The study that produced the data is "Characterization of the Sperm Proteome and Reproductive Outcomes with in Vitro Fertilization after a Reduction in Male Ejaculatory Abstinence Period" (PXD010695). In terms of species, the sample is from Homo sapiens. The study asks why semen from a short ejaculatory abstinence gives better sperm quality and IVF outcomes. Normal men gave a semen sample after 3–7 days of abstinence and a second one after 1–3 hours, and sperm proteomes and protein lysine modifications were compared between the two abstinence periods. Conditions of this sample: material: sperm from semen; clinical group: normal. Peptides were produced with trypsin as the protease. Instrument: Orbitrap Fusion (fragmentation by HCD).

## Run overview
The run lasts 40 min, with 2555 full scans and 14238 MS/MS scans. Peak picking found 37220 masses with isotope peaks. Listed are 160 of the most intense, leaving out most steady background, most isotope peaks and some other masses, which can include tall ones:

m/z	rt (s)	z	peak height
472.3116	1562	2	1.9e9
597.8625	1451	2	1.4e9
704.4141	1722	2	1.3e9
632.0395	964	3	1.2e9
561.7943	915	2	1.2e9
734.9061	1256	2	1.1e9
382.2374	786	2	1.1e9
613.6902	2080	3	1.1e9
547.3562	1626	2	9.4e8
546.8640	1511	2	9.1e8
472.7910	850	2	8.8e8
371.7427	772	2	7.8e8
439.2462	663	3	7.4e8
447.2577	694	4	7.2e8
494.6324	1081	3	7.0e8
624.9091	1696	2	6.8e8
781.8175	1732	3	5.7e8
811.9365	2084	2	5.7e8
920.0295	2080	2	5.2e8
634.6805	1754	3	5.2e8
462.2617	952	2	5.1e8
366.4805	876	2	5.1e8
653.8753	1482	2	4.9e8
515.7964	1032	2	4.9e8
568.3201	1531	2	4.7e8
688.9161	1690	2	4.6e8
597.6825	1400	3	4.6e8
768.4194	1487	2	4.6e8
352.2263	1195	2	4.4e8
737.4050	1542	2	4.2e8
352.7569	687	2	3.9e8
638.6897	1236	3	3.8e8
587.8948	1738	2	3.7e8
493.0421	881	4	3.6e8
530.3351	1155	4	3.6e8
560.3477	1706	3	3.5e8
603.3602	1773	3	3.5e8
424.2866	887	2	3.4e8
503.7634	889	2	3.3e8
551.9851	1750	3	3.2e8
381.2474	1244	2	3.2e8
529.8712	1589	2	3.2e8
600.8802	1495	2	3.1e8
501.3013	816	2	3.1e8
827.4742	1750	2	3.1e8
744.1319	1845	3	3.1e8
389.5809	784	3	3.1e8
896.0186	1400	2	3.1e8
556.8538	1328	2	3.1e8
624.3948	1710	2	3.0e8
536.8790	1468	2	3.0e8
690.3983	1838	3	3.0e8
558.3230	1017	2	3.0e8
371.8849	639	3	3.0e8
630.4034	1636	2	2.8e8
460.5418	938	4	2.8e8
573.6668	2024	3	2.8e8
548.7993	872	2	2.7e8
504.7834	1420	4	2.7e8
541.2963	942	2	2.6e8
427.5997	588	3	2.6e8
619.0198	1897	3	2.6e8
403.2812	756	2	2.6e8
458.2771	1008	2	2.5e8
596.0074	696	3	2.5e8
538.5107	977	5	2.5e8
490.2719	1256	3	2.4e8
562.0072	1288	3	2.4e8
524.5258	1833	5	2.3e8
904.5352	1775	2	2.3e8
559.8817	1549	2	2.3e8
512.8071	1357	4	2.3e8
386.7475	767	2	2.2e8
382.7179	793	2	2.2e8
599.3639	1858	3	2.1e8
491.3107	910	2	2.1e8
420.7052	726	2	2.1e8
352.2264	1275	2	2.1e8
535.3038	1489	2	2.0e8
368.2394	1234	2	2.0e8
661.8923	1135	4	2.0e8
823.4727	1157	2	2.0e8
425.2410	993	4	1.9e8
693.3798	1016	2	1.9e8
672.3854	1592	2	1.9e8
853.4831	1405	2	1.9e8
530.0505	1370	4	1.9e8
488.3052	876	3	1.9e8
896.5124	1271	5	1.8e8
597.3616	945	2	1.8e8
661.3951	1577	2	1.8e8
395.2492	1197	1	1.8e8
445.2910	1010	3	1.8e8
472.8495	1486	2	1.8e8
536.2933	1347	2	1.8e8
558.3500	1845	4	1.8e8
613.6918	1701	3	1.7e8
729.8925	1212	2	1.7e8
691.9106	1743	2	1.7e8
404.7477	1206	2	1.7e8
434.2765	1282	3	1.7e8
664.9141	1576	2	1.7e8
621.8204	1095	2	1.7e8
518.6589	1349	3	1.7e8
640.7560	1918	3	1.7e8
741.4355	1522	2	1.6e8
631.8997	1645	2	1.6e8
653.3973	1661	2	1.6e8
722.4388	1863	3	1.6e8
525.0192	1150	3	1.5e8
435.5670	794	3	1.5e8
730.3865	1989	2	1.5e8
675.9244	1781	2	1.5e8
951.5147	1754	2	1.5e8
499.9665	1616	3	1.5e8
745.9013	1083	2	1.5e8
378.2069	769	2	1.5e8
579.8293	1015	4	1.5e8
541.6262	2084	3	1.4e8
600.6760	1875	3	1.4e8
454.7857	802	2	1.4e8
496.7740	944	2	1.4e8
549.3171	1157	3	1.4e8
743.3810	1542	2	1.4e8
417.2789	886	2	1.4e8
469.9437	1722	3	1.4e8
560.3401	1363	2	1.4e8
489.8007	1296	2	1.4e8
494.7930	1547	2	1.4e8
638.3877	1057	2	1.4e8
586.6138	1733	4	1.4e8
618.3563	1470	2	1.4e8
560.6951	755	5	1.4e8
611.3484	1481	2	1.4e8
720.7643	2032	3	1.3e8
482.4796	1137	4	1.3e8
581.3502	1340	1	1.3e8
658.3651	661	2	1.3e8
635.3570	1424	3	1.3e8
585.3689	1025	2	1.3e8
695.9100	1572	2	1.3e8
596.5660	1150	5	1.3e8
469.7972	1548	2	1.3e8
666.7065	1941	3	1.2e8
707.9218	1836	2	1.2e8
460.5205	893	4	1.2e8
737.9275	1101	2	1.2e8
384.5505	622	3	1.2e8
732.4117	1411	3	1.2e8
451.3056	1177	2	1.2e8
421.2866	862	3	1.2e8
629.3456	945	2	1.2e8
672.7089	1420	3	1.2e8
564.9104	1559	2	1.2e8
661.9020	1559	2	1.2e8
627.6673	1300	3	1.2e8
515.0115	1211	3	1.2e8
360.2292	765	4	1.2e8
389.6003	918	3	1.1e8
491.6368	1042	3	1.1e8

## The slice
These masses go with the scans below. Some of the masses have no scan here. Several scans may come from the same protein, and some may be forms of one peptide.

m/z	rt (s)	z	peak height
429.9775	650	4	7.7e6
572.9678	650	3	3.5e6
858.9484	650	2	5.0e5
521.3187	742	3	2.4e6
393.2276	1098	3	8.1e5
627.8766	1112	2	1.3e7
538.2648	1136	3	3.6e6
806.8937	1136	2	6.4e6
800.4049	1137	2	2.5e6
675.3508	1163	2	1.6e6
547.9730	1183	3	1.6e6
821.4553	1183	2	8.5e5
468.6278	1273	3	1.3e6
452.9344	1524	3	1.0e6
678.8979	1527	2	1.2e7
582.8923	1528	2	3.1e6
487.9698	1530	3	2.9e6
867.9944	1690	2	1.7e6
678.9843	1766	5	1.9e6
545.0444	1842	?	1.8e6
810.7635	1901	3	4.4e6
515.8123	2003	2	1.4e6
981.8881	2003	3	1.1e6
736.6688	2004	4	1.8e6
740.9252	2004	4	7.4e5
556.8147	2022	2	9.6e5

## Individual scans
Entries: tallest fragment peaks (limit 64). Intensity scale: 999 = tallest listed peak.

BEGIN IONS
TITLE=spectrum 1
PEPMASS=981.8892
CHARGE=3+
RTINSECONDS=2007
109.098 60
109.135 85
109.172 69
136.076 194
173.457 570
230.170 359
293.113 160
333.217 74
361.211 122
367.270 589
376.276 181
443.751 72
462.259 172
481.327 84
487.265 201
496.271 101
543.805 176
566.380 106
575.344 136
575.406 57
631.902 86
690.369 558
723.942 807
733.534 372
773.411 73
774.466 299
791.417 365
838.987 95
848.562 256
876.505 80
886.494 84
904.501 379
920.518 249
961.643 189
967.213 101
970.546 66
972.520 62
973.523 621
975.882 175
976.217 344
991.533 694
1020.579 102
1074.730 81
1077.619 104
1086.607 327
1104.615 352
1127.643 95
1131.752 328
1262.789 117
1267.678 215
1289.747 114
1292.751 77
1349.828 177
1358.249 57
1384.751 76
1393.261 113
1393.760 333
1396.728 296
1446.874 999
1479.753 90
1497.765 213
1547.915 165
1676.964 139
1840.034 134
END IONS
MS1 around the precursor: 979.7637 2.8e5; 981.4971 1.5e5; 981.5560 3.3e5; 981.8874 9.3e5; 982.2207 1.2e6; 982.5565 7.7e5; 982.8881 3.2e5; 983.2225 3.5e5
Identified fragments: [(136.076, "imm Y"), (230.170, "tag ion"), (293.113, "YE internal"), (333.217, "a1"), (361.211, "b1"), (367.270, "y2++"), (376.276, "y1"), (462.259, "b2"), (481.327, "y4++"), (566.380, "y6++"), (575.344, "b3"), (631.902, "y7++"), (690.369, "b4"), (723.942, "y9++"), (733.534, "y2"), (773.411, "b5-H2O"), (774.466, "y10++"), (791.417, "b5"), (838.987, "y11++"), (848.562, "y3"), (876.505, "a6"), (886.494, "b6-H2O"), (904.501, "b6"), (920.518, "y12++"), (961.643, "y4"), (973.523, "b7-H2O"), (975.882, "parent-H2O+++"), (976.217, "parent-NH3+++"), (991.533, "b7"), (1020.579, "y14++"), (1074.730, "y5"), (1086.607, "b8-H2O"), (1104.615, "b8"), (1127.643, "y16++"), (1131.752, "y6"), (1262.789, "y7"), (1267.678, "b9"), (1349.828, "y8"), (1396.728, "b10"), (1446.874, "y9"), (1479.753, "b11-H2O"), (1497.765, "b11"), (1547.915, "y10"), (1676.964, "y11"), (1840.034, "y12")]
Leading candidate: (+229.16)-MTLDTLSIYETPSMGLLDK(+229.16)K(+229.16) (very high, 99%)
From: Eukaryotic translation initiation factor 3 subunit B (EIF3B, P55884)

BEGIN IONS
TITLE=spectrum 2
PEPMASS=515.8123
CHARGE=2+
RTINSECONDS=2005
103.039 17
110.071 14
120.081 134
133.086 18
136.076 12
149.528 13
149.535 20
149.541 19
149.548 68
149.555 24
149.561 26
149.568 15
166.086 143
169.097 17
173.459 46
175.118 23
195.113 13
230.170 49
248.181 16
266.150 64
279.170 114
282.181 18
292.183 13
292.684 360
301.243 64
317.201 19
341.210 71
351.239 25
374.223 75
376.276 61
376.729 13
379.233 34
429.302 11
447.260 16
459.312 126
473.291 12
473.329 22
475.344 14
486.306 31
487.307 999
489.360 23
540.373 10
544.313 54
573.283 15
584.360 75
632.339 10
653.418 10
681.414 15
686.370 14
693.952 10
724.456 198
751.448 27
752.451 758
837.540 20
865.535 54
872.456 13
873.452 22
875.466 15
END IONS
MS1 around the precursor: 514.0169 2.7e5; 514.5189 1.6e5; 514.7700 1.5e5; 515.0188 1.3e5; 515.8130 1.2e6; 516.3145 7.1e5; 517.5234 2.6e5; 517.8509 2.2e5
Identified fragments: [(120.081, "imm F"), (166.086, "y1"), (169.097, "PA internal"), (195.113, "PP internal"), (230.170, "tag ion"), (266.150, "PPA internal"), (279.170, "y2"), (282.181, "PAL internal"), (317.201, "b1"), (374.223, "b2"), (379.233, "LPPA internal"), (447.260, "y4"), (459.312, "a3"), (487.307, "b3"), (544.313, "y5"), (584.360, "b4"), (653.418, "a5"), (681.414, "b5"), (724.456, "a6"), (752.451, "b6"), (837.540, "a7"), (865.535, "b7")]
Leading candidate: (+229.16)-SGLPPALF (very high, 99%)
From: Proteasome assembly chaperone 2 (PSMG2, Q969U7)

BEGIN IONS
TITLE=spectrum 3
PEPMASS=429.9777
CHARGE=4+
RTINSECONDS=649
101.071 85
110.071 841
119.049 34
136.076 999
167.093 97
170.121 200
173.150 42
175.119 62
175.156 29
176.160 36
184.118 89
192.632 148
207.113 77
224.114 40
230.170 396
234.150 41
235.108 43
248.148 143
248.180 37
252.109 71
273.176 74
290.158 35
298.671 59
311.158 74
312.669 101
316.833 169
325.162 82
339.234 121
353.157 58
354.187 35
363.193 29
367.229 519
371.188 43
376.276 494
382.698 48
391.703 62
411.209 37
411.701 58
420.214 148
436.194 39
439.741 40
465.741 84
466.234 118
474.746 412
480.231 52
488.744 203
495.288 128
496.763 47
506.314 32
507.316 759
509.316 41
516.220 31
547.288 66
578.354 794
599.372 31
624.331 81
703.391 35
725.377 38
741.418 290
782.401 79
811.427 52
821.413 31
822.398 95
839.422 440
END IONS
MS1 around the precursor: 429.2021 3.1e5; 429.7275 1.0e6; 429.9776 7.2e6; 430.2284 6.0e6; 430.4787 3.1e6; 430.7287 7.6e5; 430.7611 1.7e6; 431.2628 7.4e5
Identified fragments: [(101.071, "imm Q"), (110.071, "imm H"), (136.076, "imm Y"), (184.118, "b1++"), (207.113, "YA-CO internal"), (230.170, "tag ion"), (235.108, "YA internal"), (248.148, "b2++"), (252.109, "GGH internal"), (312.669, "b3++"), (339.234, "a1"), (353.157, "TGGH internal"), (354.187, "b4-H2O++"), (363.193, "b4++"), (367.229, "b1"), (376.276, "y1"), (382.698, "b5-H2O++"), (391.703, "b5++"), (411.209, "b6-H2O++"), (411.701, "b6-NH3++"), (420.214, "b6++"), (439.741, "y5++"), (480.231, "b7-NH3++"), (488.744, "b7++"), (495.288, "b2"), (496.763, "y7++"), (507.316, "y2"), (547.288, "y8++"), (578.354, "y3"), (624.331, "b3"), (725.377, "b4"), (741.418, "y4"), (782.401, "b5"), (811.427, "a6"), (821.413, "b6-H2O"), (822.398, "b6-NH3"), (839.422, "b6")]
Leading candidate: (+229.16)-HQETGGHYAMK(+229.16) (very high, 99%)
From: cAMP-dependent protein kinase catalytic subunit gamma (PRKACG, P22612)

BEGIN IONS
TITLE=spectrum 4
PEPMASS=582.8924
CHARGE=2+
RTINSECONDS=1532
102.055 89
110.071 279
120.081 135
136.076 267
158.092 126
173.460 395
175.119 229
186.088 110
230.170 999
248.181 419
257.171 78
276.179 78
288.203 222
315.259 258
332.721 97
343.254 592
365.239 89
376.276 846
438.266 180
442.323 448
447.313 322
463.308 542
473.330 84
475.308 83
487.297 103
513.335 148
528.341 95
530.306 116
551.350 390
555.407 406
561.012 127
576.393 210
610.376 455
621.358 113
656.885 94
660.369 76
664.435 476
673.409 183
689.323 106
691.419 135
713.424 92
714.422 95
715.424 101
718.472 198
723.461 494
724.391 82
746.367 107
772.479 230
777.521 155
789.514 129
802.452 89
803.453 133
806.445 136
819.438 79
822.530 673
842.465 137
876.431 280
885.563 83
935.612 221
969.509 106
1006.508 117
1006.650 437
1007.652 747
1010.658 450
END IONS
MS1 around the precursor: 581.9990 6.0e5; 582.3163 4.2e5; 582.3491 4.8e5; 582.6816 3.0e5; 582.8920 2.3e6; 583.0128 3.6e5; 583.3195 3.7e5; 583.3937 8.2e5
Identified fragments: nothing assigned
Leading candidate: unassigned
Seems to contain ions of: (+229.16)-HALIIYDDLSK(+229.16), 3+, precursor 582.68. Ions: y1 376.276, b2 438.266, y2 463.308, b3 551.350, y3 576.393, b4 664.435, y4 691.419, b5 777.521, y5 806.445, y6 969.509

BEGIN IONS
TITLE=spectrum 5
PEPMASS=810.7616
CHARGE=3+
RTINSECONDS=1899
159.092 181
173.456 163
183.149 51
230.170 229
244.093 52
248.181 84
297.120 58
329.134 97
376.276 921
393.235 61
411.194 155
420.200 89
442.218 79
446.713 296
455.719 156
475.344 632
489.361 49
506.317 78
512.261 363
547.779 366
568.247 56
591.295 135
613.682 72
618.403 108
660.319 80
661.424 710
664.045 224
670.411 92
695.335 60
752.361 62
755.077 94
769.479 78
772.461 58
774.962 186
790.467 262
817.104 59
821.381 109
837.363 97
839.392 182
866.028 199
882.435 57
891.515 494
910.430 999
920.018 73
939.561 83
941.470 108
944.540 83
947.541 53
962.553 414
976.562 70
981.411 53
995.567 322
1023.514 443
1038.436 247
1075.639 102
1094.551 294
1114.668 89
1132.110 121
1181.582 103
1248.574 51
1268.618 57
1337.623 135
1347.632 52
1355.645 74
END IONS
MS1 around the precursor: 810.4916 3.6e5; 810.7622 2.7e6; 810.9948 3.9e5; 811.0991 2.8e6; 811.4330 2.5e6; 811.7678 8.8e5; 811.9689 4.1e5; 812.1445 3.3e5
Identified fragments: [(159.092, "imm W"), (230.170, "tag ion"), (376.276, "y1"), (475.344, "y2"), (661.424, "y3"), (695.335, "b4"), (752.361, "b5"), (772.461, "y4-H2O"), (790.467, "y4"), (821.381, "b6-H2O"), (839.392, "b6"), (882.435, "a7"), (891.515, "y5"), (910.430, "b7"), (944.540, "y6-H2O"), (962.553, "y6"), (1023.514, "b8"), (1075.639, "y7"), (1094.551, "b9"), (1181.582, "b10"), (1268.618, "b11"), (1355.645, "b12")]
Leading candidate: (+229.16)-TFGC(+57.02)GSAIASSSLATEWVK(+229.16) (very high, 99%)
From: Iron-sulfur cluster assembly enzyme ISCU (ISCU, Q9H1K1)

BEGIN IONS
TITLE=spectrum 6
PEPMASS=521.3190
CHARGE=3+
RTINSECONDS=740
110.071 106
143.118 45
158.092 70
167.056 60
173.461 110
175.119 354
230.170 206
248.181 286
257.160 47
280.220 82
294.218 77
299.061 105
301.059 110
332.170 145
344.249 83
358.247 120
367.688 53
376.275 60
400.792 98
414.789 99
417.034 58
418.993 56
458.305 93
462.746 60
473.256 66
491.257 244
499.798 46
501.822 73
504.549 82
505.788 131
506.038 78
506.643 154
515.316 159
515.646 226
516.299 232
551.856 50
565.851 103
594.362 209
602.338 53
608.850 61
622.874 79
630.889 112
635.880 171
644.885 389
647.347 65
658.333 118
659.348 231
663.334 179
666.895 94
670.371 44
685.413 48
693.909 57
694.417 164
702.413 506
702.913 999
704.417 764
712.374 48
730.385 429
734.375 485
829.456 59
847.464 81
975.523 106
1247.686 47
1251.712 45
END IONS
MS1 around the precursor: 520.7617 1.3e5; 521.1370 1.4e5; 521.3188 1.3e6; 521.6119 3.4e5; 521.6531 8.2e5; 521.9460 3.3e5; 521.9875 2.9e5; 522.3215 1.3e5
Identified fragments: [(158.092, "y1-NH3"), (175.119, "y1"), (230.170, "tag ion"), (257.160, "y2-NH3"), (294.218, "b1++"), (358.247, "b2++"), (414.789, "b3++"), (458.305, "b4++"), (501.822, "b5++"), (515.316, "parent-H2O+++"), (515.646, "parent-NH3+++"), (565.851, "b6++"), (594.362, "b7++"), (635.880, "b8-H2O++"), (644.885, "b8++"), (647.347, "y6"), (685.413, "b9-H2O++"), (694.417, "b9++"), (734.375, "y7"), (829.456, "y8-H2O"), (847.464, "y8"), (975.523, "y9")]
Leading candidate: (+229.16)-K(+229.16)QLSSQGTVR (very high, 99%)
From: E3 ubiquitin-protein ligase makorin-2 (MKRN2, Q9H000)

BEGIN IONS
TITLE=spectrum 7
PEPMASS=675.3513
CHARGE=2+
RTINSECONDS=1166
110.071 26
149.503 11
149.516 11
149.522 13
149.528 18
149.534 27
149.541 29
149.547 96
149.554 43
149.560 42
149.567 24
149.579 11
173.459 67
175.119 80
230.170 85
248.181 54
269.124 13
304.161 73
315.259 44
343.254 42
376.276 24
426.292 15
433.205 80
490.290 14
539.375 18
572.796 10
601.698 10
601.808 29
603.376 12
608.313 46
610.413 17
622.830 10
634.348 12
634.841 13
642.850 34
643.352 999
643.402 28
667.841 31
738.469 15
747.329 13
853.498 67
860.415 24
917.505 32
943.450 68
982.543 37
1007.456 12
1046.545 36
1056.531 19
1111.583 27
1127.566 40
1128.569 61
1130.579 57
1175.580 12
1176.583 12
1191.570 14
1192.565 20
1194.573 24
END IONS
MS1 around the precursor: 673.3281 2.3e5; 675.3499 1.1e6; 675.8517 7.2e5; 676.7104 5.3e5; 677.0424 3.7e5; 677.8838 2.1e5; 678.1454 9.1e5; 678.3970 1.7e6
Identified fragments: [(175.119, "y1"), (230.170, "tag ion"), (304.161, "y2"), (315.259, "a1"), (343.254, "b1"), (426.292, "b2-CH4SO"), (433.205, "y3"), (490.290, "b2"), (539.375, "b3-CH4SO"), (603.376, "b3"), (610.413, "b4-CH4SO"), (643.352, "parent-CH4SO++"), (738.469, "b5-CH4SO"), (747.329, "y6"), (853.498, "b6-CH4SO"), (860.415, "y7"), (917.505, "b6"), (943.450, "y8-CH4SO"), (982.543, "b7-CH4SO"), (1007.456, "y8"), (1046.545, "b7"), (1111.583, "b8-CH4SO"), (1175.580, "b8"), (1176.583, "b8 M+1")]
Leading candidate: (+229.16)-LM(+15.99)LAQDEER (very high, 99%)
From: Exportin-T (XPOT, O43592)

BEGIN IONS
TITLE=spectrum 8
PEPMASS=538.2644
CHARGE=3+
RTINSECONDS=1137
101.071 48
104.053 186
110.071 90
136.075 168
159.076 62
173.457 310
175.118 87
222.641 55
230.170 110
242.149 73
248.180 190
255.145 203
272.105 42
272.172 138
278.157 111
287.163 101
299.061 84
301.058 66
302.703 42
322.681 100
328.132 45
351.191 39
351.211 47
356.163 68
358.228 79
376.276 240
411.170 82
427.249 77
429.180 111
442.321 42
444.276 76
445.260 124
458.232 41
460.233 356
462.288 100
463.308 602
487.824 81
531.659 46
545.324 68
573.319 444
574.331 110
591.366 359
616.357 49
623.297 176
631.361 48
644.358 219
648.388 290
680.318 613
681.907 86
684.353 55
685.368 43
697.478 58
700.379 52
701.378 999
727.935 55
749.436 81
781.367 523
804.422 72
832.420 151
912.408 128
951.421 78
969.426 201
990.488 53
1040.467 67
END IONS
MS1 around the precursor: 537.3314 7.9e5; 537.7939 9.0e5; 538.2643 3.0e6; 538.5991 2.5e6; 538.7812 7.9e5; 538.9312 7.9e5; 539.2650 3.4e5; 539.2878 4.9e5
Identified fragments: [(101.071, "imm Q"), (104.053, "imm M"), (136.075, "imm Y"), (159.076, "AS internal"), (175.118, "y1"), (230.170, "tag ion"), (255.145, "y2-NH3"), (272.172, "y2"), (358.228, "b2"), (427.249, "b3-H2O"), (445.260, "b3"), (460.233, "y4"), (545.324, "a4"), (573.319, "b4"), (616.357, "a5"), (623.297, "y5"), (644.358, "b5"), (680.318, "y6"), (684.353, "b6-NH3"), (701.378, "b6"), (781.367, "y7"), (804.422, "a7"), (832.420, "b7"), (912.408, "y8"), (951.421, "y9-H2O"), (969.426, "y9"), (990.488, "b9"), (1040.467, "y10")]
Leading candidate: (+229.16)-GASQAGMTGYGMPR (very high, 99%)
From: Transgelin-2 (TAGLN2, P37802) (or a close relative)

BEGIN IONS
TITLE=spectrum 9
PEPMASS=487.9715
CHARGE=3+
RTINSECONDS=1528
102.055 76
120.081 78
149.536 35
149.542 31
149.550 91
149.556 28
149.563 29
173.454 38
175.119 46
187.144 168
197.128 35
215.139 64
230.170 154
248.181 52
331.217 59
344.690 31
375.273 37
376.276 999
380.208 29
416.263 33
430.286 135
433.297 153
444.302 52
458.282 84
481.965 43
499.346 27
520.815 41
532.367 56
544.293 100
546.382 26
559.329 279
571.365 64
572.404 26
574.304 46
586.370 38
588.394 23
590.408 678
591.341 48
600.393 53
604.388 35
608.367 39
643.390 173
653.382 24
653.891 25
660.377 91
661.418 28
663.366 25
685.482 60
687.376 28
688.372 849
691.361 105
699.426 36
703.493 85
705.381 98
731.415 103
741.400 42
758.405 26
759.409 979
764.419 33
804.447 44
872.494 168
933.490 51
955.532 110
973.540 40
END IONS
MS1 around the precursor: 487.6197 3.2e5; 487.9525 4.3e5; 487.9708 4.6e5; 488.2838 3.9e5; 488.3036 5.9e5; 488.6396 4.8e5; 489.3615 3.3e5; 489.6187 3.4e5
Identified fragments: [(102.055, "imm E"), (187.144, "LT-CO internal"), (197.128, "LT-H2O internal"), (215.139, "LT internal"), (230.170, "tag ion"), (331.217, "b1"), (376.276, "y1"), (430.286, "b2"), (481.965, "parent-H2O+++"), (559.329, "b3"), (572.404, "y3-H2O"), (590.408, "y3"), (660.377, "a4"), (685.482, "y4-H2O"), (688.372, "b4"), (703.493, "y4"), (731.415, "a5"), (741.400, "b5-H2O"), (759.409, "b5"), (872.494, "b6"), (955.532, "b7-H2O"), (973.540, "b7")]
Leading candidate: (+229.16)-TVEEALTIK(+229.16) (very high, 99%)
From: Iron-sulfur cluster assembly enzyme ISCU (ISCU, Q9H1K1)
Probably co-isolated: (+229.16)-ANEFLEVGK(+229.16), 3+, precursor 488.95. Ions: y2 433.297, y3 532.367, b3 544.293, b4 691.361, b5 804.447, b6 933.490

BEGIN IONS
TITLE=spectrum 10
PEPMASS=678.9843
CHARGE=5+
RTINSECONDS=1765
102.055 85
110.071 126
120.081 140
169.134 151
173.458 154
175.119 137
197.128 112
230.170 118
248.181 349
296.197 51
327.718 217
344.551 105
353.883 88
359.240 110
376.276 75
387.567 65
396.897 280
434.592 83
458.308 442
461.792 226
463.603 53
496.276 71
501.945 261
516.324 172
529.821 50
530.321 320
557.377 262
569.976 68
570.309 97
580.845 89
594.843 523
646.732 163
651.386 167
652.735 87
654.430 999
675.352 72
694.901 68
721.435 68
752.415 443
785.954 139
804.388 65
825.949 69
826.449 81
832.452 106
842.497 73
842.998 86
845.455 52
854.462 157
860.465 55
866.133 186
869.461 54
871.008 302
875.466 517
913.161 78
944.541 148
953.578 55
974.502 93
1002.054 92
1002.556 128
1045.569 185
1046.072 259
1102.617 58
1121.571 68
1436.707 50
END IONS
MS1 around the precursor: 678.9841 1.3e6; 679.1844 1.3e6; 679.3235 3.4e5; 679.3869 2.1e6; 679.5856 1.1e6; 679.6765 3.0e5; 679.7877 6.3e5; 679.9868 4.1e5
Identified fragments: nothing assigned
Leading candidate: none found

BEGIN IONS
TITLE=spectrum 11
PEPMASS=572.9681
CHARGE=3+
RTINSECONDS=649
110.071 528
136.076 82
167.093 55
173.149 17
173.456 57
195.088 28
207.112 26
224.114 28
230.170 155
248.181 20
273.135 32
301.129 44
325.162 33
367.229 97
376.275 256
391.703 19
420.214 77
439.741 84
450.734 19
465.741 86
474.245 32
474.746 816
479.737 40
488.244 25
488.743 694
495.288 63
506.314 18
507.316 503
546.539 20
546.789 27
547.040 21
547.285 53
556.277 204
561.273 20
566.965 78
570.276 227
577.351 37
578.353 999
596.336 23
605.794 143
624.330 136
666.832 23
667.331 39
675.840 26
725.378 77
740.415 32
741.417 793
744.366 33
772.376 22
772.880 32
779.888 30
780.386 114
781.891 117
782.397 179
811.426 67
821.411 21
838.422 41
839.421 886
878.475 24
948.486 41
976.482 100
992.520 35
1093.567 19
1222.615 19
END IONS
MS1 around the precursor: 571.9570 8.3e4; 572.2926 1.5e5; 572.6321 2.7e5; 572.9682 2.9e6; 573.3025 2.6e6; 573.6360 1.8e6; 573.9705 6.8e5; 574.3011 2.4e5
Same neutral mass as scan 3, at another charge and at about the same time. Shared peaks include that scan's b6++, b7++, y1, y2, y3, y4, y5++ and y8++.
Identified fragments: [(110.071, "imm H"), (136.076, "imm Y"), (167.093, "GH-CO internal"), (195.088, "GH internal"), (230.170, "tag ion"), (273.135, "HY-CO internal"), (301.129, "HY internal"), (367.229, "b1"), (376.275, "y1"), (391.703, "b5++"), (420.214, "b6++"), (439.741, "y5++"), (479.737, "b7-H2O++"), (488.743, "b7++"), (495.288, "b2"), (507.316, "y2"), (547.285, "y8++"), (561.273, "b8-H2O++"), (566.965, "parent-H2O+++"), (570.276, "b8++"), (578.353, "y3"), (596.336, "a3"), (605.794, "b9++"), (624.330, "b3"), (666.832, "y10-H2O++"), (675.840, "y10++"), (725.378, "b4"), (741.417, "y4"), (782.397, "b5"), (811.426, "a6"), (821.411, "b6-H2O"), (839.421, "b6"), (878.475, "y5"), (948.486, "a7"), (976.482, "b7"), (992.520, "y7"), (1093.567, "y8"), (1222.615, "y9")]
Leading candidate: (+229.16)-HQETGGHYAMK(+229.16) (very high, 99%)
From: cAMP-dependent protein kinase catalytic subunit gamma (PRKACG, P22612)

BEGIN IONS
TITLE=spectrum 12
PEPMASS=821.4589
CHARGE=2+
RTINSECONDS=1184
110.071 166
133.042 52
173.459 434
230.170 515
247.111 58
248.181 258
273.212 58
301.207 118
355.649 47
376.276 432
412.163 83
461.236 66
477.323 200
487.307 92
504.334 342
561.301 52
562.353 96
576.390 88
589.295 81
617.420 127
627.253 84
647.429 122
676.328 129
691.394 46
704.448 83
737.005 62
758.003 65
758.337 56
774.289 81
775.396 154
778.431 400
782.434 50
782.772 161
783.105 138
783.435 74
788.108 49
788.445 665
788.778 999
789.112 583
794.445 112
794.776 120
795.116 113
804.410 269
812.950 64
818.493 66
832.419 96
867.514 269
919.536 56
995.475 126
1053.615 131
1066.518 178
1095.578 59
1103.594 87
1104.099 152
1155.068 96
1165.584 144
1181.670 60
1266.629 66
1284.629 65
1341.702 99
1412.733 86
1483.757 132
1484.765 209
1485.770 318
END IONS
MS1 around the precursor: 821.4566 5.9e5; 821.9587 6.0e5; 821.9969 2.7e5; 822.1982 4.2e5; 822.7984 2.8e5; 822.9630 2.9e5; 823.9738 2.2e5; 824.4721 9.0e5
Identified fragments: [(133.042, "imm C(cam)"), (230.170, "tag ion"), (273.212, "a1"), (301.207, "b1"), (376.276, "y1"), (461.236, "b2"), (477.323, "y2"), (561.301, "a4"), (576.390, "y3"), (589.295, "b4"), (647.429, "y4"), (676.328, "b5"), (775.396, "b6"), (832.419, "b7"), (867.514, "y6"), (995.475, "b8"), (1053.615, "y8"), (1066.518, "b9"), (1165.584, "b10"), (1181.670, "y10"), (1266.629, "b11"), (1341.702, "y11")]
Leading candidate: (+229.16)-AC(+57.02)GASVGYAVTK(+229.16) (very high, 99%)
From: Regulator of chromosome condensation (RCC1, P18754)

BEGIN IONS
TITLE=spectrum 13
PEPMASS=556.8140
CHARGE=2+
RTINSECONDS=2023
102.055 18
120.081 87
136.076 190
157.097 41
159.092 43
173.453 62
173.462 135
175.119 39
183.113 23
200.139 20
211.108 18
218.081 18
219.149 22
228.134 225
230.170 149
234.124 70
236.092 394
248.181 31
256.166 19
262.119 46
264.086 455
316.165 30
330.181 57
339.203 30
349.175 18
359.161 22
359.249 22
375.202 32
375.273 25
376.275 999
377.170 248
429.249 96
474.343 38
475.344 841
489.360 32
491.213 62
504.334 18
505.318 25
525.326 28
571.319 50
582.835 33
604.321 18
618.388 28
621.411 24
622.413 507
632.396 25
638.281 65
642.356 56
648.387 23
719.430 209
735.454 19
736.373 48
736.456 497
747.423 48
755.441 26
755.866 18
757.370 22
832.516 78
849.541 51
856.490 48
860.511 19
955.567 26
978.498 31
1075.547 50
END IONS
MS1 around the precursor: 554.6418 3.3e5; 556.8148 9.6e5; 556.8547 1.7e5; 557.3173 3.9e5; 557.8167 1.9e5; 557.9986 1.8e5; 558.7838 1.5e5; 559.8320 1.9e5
Identified fragments: [(120.081, "imm F"), (230.170, "tag ion"), (359.249, "y1-NH3"), (376.275, "y1"), (475.344, "y2"), (491.213, "b4"), (622.413, "y3"), (638.281, "b5")]
Leading candidate: (+42.01)-DVFSFVK(+229.16) (high, 90%)
From: FERM and PDZ domain-containing protein 4 (FRMPD4, Q14CM0)

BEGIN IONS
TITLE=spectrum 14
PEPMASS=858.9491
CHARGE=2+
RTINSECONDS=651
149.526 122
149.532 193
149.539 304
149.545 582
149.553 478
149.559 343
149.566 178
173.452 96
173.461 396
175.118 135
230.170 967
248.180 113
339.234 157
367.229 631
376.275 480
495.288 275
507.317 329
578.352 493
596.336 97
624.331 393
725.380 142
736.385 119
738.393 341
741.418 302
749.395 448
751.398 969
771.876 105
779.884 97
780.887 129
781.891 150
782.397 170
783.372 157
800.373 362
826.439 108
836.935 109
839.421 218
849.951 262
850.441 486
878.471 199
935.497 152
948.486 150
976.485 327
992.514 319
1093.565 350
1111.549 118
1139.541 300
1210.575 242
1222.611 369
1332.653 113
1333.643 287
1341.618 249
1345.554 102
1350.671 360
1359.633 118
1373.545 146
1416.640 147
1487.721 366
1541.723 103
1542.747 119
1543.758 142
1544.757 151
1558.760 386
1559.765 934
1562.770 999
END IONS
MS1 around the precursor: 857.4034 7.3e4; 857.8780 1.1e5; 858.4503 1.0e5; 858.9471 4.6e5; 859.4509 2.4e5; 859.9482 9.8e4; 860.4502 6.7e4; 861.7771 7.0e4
Same neutral mass as scan 11, at another charge and at about the same time. Recurring here: scan 11's y1, y2, y3, y4, y5, y7, y8 and y9.
Identified fragments: [(230.170, "tag ion"), (339.234, "a1"), (367.229, "b1"), (376.275, "y1"), (495.288, "b2"), (507.317, "y2"), (578.352, "y3"), (596.336, "a3"), (624.331, "b3"), (725.380, "b4"), (741.418, "y4"), (782.397, "b5"), (839.421, "b6"), (849.951, "parent-H2O++"), (850.441, "parent-NH3++"), (878.471, "y5"), (935.497, "y6"), (948.486, "a7"), (976.485, "b7"), (992.514, "y7"), (1093.565, "y8"), (1111.549, "a8"), (1139.541, "b8"), (1210.575, "b9"), (1222.611, "y9"), (1332.653, "y10-H2O"), (1333.643, "y10-NH3"), (1341.618, "b10"), (1350.671, "y10")]
Leading candidate: (+229.16)-HQETGGHYAMK(+229.16) (very high, 99%)
From: cAMP-dependent protein kinase catalytic subunit gamma (PRKACG, P22612)

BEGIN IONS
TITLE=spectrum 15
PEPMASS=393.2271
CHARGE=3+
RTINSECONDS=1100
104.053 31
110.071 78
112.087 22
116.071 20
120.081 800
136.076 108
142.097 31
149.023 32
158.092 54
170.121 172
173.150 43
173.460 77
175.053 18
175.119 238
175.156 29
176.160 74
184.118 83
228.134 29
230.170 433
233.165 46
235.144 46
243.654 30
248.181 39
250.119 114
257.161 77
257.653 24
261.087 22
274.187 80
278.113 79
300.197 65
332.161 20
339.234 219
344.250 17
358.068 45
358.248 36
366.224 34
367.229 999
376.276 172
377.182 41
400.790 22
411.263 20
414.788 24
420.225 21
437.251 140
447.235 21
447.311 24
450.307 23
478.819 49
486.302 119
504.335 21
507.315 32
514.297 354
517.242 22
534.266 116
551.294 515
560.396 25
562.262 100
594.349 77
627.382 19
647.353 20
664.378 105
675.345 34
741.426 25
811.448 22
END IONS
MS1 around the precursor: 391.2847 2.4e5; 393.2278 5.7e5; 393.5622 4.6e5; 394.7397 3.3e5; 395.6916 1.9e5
Identified fragments: [(110.071, "imm H"), (112.087, "imm R-NH3"), (120.081, "imm F"), (136.076, "imm Y"), (158.092, "y1-NH3"), (175.119, "y1"), (184.118, "b1++"), (228.134, "IN internal"), (230.170, "tag ion"), (250.119, "NY-CO internal"), (257.161, "y2-NH3"), (257.653, "b2++"), (274.187, "y2"), (278.113, "NY internal"), (339.234, "a1"), (367.229, "b1"), (377.182, "NYV internal"), (420.225, "y3-NH3"), (437.251, "y3"), (486.302, "a2"), (514.297, "b2"), (534.266, "y4-NH3"), (551.294, "y4"), (627.382, "b3"), (647.353, "y5-NH3"), (664.378, "y5"), (741.426, "b4"), (811.448, "y6")]
Leading candidate: (+229.16)-HFINYVR (very high, 99%)
From: E3 ubiquitin-protein ligase UBR3 (UBR3, Q6ZT12)

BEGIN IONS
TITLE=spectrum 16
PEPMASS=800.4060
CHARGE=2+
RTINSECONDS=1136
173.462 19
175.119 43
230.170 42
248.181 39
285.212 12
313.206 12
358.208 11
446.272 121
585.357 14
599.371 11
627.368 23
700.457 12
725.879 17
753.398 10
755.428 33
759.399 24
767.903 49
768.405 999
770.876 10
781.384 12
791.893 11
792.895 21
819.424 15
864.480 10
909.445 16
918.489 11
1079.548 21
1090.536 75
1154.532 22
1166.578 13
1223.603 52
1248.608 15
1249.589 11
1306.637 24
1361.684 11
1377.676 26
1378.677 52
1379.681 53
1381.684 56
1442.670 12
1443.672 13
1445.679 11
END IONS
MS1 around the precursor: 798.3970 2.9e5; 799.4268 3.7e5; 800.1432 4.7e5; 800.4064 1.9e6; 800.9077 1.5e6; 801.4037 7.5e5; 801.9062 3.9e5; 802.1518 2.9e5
Identified fragments: [(175.119, "y1"), (230.170, "tag ion"), (358.208, "y3-NH3"), (446.272, "y4"), (627.368, "b5-CH4SO"), (755.428, "b6-CH4SO"), (768.405, "parent-CH4SO++"), (781.384, "y7"), (791.893, "parent-NH3++"), (819.424, "b6"), (909.445, "y8"), (918.489, "b7-CH4SO"), (1079.548, "y10"), (1090.536, "b9-CH4SO"), (1154.532, "b9"), (1166.578, "y11"), (1223.603, "y12"), (1248.608, "b11-CH4SO"), (1361.684, "b12-CH4SO")]
Leading candidate: (+229.16)-M(+15.99)GSGIQYGDASLR (very high, 99%)
From: Ras-related protein Rab-4B (RAB4B, P61018)

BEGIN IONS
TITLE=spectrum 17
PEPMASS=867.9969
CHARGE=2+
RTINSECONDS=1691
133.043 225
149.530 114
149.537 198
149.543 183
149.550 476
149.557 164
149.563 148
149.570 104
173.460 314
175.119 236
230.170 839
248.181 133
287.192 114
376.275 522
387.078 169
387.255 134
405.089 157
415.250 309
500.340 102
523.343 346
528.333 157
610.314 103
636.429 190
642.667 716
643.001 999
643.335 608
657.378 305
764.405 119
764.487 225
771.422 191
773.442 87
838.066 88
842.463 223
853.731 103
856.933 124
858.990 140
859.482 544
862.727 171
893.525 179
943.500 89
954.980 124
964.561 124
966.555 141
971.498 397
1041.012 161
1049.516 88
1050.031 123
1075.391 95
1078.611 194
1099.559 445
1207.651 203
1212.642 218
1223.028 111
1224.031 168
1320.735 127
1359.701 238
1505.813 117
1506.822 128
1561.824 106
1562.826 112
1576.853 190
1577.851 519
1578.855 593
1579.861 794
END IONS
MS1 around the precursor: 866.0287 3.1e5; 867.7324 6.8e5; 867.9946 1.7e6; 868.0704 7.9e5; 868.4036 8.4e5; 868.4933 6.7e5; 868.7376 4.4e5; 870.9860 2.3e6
Identified fragments: [(230.170, "tag ion"), (287.192, "b1"), (376.275, "y1"), (387.255, "a2"), (415.250, "b2"), (500.340, "a3"), (523.343, "y2"), (528.333, "b3"), (636.429, "y3"), (657.378, "b4"), (764.487, "y4"), (771.422, "b5"), (842.463, "b6"), (858.990, "parent-H2O++"), (859.482, "parent-NH3++"), (893.525, "y5"), (943.500, "a7"), (964.561, "y6"), (971.498, "b7"), (1078.611, "y7"), (1099.559, "b8"), (1207.651, "y8"), (1212.642, "b9"), (1320.735, "y9"), (1359.701, "b10")]
Leading candidate: (+229.16)-GQLENAEQLFK(+229.16) (very high, 99%)
From: Tetratricopeptide repeat protein 19, mitochondrial (TTC19, Q6DKK2)

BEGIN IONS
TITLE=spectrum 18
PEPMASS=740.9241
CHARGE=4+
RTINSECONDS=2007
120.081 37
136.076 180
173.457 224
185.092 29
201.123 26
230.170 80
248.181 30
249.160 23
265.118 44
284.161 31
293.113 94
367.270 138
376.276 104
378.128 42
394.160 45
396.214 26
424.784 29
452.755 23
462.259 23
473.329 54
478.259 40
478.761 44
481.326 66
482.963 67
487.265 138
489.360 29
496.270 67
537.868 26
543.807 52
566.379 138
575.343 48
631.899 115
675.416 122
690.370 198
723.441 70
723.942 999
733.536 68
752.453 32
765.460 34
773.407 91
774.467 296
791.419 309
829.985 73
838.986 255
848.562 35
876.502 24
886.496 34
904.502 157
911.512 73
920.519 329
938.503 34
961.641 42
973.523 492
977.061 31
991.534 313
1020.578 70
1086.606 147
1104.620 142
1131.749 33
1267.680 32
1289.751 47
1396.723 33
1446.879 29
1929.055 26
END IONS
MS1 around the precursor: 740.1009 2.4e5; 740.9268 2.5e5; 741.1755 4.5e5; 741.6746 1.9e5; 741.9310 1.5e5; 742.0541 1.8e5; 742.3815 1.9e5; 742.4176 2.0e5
Identified fragments: [(136.076, "imm Y"), (201.123, "LS internal"), (230.170, "tag ion"), (265.118, "YE-CO internal"), (293.113, "YE internal"), (367.270, "y2++"), (376.276, "y1"), (394.160, "YET internal"), (424.784, "y3++"), (462.259, "b2"), (481.326, "y4++"), (537.868, "y5++"), (566.379, "y6++"), (575.343, "b3"), (631.899, "y7++"), (675.416, "y8++"), (690.370, "b4"), (733.536, "y2"), (773.407, "b5-H2O"), (791.419, "b5"), (848.562, "y3"), (876.502, "a6"), (886.496, "b6-H2O"), (904.502, "b6"), (961.641, "y4"), (973.523, "b7-H2O"), (991.534, "b7"), (1086.606, "b8-H2O"), (1104.620, "b8"), (1131.749, "y6"), (1267.680, "b9"), (1396.723, "b10")]
Leading candidate: (+229.16)-MTLDTLSIYETP(+15.99)SMGLLDK(+229.16)K(+229.16) as its M+1 isotope (low, 55%); or (+229.16)-MTLDTLSIYETPSM(+15.99)GLLDK(+229.16)K(+229.16) as its M+1 isotope (very low, 35%)
From: Eukaryotic translation initiation factor 3 subunit B (EIF3B, P55884)

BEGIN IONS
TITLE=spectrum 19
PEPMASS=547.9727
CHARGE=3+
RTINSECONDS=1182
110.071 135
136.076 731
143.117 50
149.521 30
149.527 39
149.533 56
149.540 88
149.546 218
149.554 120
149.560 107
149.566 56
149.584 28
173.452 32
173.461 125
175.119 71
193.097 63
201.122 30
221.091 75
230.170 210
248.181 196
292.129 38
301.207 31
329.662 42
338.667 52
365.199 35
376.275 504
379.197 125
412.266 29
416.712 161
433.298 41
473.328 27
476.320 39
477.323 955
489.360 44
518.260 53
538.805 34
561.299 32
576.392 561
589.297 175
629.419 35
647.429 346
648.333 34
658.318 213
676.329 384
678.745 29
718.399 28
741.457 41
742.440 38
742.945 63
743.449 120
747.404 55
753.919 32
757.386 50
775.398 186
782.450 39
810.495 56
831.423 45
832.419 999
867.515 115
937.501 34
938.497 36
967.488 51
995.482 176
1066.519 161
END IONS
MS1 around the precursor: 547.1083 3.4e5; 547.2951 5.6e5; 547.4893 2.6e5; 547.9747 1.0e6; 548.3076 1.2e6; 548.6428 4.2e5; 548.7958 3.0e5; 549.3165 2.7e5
Same neutral mass as scan 12, in a different charge state and at about the same time. Recurring here: that scan's b7, b8, b9, y1, y2, y3, y4 and y6.
Identified fragments: [(136.076, "imm Y"), (193.097, "GY-CO internal"), (201.122, "VT internal"), (221.091, "GY internal"), (230.170, "tag ion"), (292.129, "GYA internal"), (301.207, "b1"), (376.275, "y1"), (477.323, "y2"), (518.260, "b3"), (561.299, "a4"), (576.392, "y3"), (589.297, "b4"), (629.419, "y4-H2O"), (647.429, "y4"), (648.333, "a5"), (658.318, "b5-H2O"), (676.329, "b5"), (747.404, "a6"), (757.386, "b6-H2O"), (775.398, "b6"), (810.495, "y5"), (832.419, "b7"), (867.515, "y6"), (967.488, "a8"), (995.482, "b8"), (1066.519, "b9")]
Leading candidate: (+229.16)-AC(+57.02)GASVGYAVTK(+229.16) (very high, 99%)
From: Regulator of chromosome condensation (RCC1, P18754)

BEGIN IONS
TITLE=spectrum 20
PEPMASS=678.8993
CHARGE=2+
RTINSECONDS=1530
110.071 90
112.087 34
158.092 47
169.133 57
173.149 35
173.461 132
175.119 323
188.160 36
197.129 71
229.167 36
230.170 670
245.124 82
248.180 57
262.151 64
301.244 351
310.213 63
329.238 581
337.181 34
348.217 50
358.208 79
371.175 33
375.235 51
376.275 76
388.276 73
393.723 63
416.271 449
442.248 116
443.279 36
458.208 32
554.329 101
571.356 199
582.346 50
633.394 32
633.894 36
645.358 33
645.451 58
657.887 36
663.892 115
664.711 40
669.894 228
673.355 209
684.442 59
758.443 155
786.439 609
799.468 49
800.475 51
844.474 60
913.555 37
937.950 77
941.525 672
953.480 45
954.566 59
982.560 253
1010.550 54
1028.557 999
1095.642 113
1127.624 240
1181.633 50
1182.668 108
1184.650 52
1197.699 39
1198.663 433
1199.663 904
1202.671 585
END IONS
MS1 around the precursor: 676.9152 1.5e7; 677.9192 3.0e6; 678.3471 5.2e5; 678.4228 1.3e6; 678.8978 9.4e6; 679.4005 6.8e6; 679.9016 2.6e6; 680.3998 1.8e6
Identified fragments: [(112.087, "imm R-NH3"), (158.092, "y1-NH3"), (169.133, "PV-CO internal"), (175.119, "y1"), (197.129, "PV internal"), (230.170, "tag ion"), (245.124, "y2-NH3"), (262.151, "y2"), (301.244, "a1"), (310.213, "LPV internal"), (329.238, "b1"), (358.208, "y3-NH3"), (371.175, "PC(+57.02)L internal"), (375.235, "y3"), (388.276, "a2"), (416.271, "b2"), (458.208, "SPC(+57.02)L internal"), (554.329, "y5-NH3"), (571.356, "y5"), (645.358, "a4"), (669.894, "parent-H2O++"), (673.355, "b4"), (684.442, "y6"), (758.443, "a5"), (786.439, "b5"), (844.474, "y7"), (941.525, "y8"), (954.566, "a7"), (982.560, "b7"), (1010.550, "y9-H2O"), (1028.557, "y9"), (1095.642, "b8"), (1182.668, "b9")]
Leading candidate: (+229.16)-VSPC(+57.02)LPVLSR (very high, 99%)
From: Importin subunit alpha-7 (KPNA6, O60684)

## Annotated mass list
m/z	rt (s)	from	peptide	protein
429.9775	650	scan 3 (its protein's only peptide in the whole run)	(+229.16)-HQETGGHYAMK(+229.16)	PRKACG (rests on one peptide)
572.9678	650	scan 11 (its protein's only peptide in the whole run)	(+229.16)-HQETGGHYAMK(+229.16)	PRKACG (rests on one peptide)
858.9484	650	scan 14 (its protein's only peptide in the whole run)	(+229.16)-HQETGGHYAMK(+229.16)	PRKACG (rests on one peptide)
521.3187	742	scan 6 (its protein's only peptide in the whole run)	(+229.16)-K(+229.16)QLSSQGTVR	MKRN2 (rests on one peptide)
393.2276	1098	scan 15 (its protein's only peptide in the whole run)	(+229.16)-HFINYVR	UBR3 (rests on one peptide)
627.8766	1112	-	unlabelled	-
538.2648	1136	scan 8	(+229.16)-GASQAGMTGYGMPR	TAGLN2 (or a close relative)
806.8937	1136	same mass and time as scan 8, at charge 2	(+229.16)-GASQAGMTGYGMPR	TAGLN2 (or a close relative)
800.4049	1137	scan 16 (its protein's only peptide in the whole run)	(+229.16)-M(+15.99)GSGIQYGDASLR	RAB4B (rests on one peptide)
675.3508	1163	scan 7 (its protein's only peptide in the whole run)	(+229.16)-LM(+15.99)LAQDEER	XPOT (rests on one peptide)
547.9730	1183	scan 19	(+229.16)-AC(+57.02)GASVGYAVTK(+229.16)	RCC1
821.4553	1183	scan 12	(+229.16)-AC(+57.02)GASVGYAVTK(+229.16)	RCC1
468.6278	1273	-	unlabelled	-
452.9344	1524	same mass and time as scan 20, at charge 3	(+229.16)-VSPC(+57.02)LPVLSR	KPNA6
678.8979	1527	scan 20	(+229.16)-VSPC(+57.02)LPVLSR	KPNA6
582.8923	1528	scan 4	unlabelled	-
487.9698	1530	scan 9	(+229.16)-TVEEALTIK(+229.16)	ISCU
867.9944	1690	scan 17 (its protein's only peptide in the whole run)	(+229.16)-GQLENAEQLFK(+229.16)	TTC19 (rests on one peptide)
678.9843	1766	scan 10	unlabelled	-
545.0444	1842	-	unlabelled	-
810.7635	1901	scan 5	(+229.16)-TFGC(+57.02)GSAIASSSLATEWVK(+229.16)	ISCU
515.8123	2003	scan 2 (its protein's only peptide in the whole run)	(+229.16)-SGLPPALF	PSMG2 (rests on one peptide)
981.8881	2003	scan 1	(+229.16)-MTLDTLSIYETPSMGLLDK(+229.16)K(+229.16)	EIF3B
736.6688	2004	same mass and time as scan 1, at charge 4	(+229.16)-MTLDTLSIYETPSMGLLDK(+229.16)K(+229.16)	EIF3B
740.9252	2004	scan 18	(+229.16)-MTLDTLSIYETP(+15.99)SMGLLDK(+229.16)K(+229.16) as its M+1 isotope (site uncertain)	EIF3B
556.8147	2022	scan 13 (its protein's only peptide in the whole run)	(+42.01)-DVFSFVK(+229.16)	FRMPD4 (rests on one peptide)

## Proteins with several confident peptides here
- Scans 5 and 9: 2 peptides of Iron-sulfur cluster assembly enzyme ISCU (ISCU, Q9H1K1). These scans cover residues 92-110 and 113-121 of its 167 residues.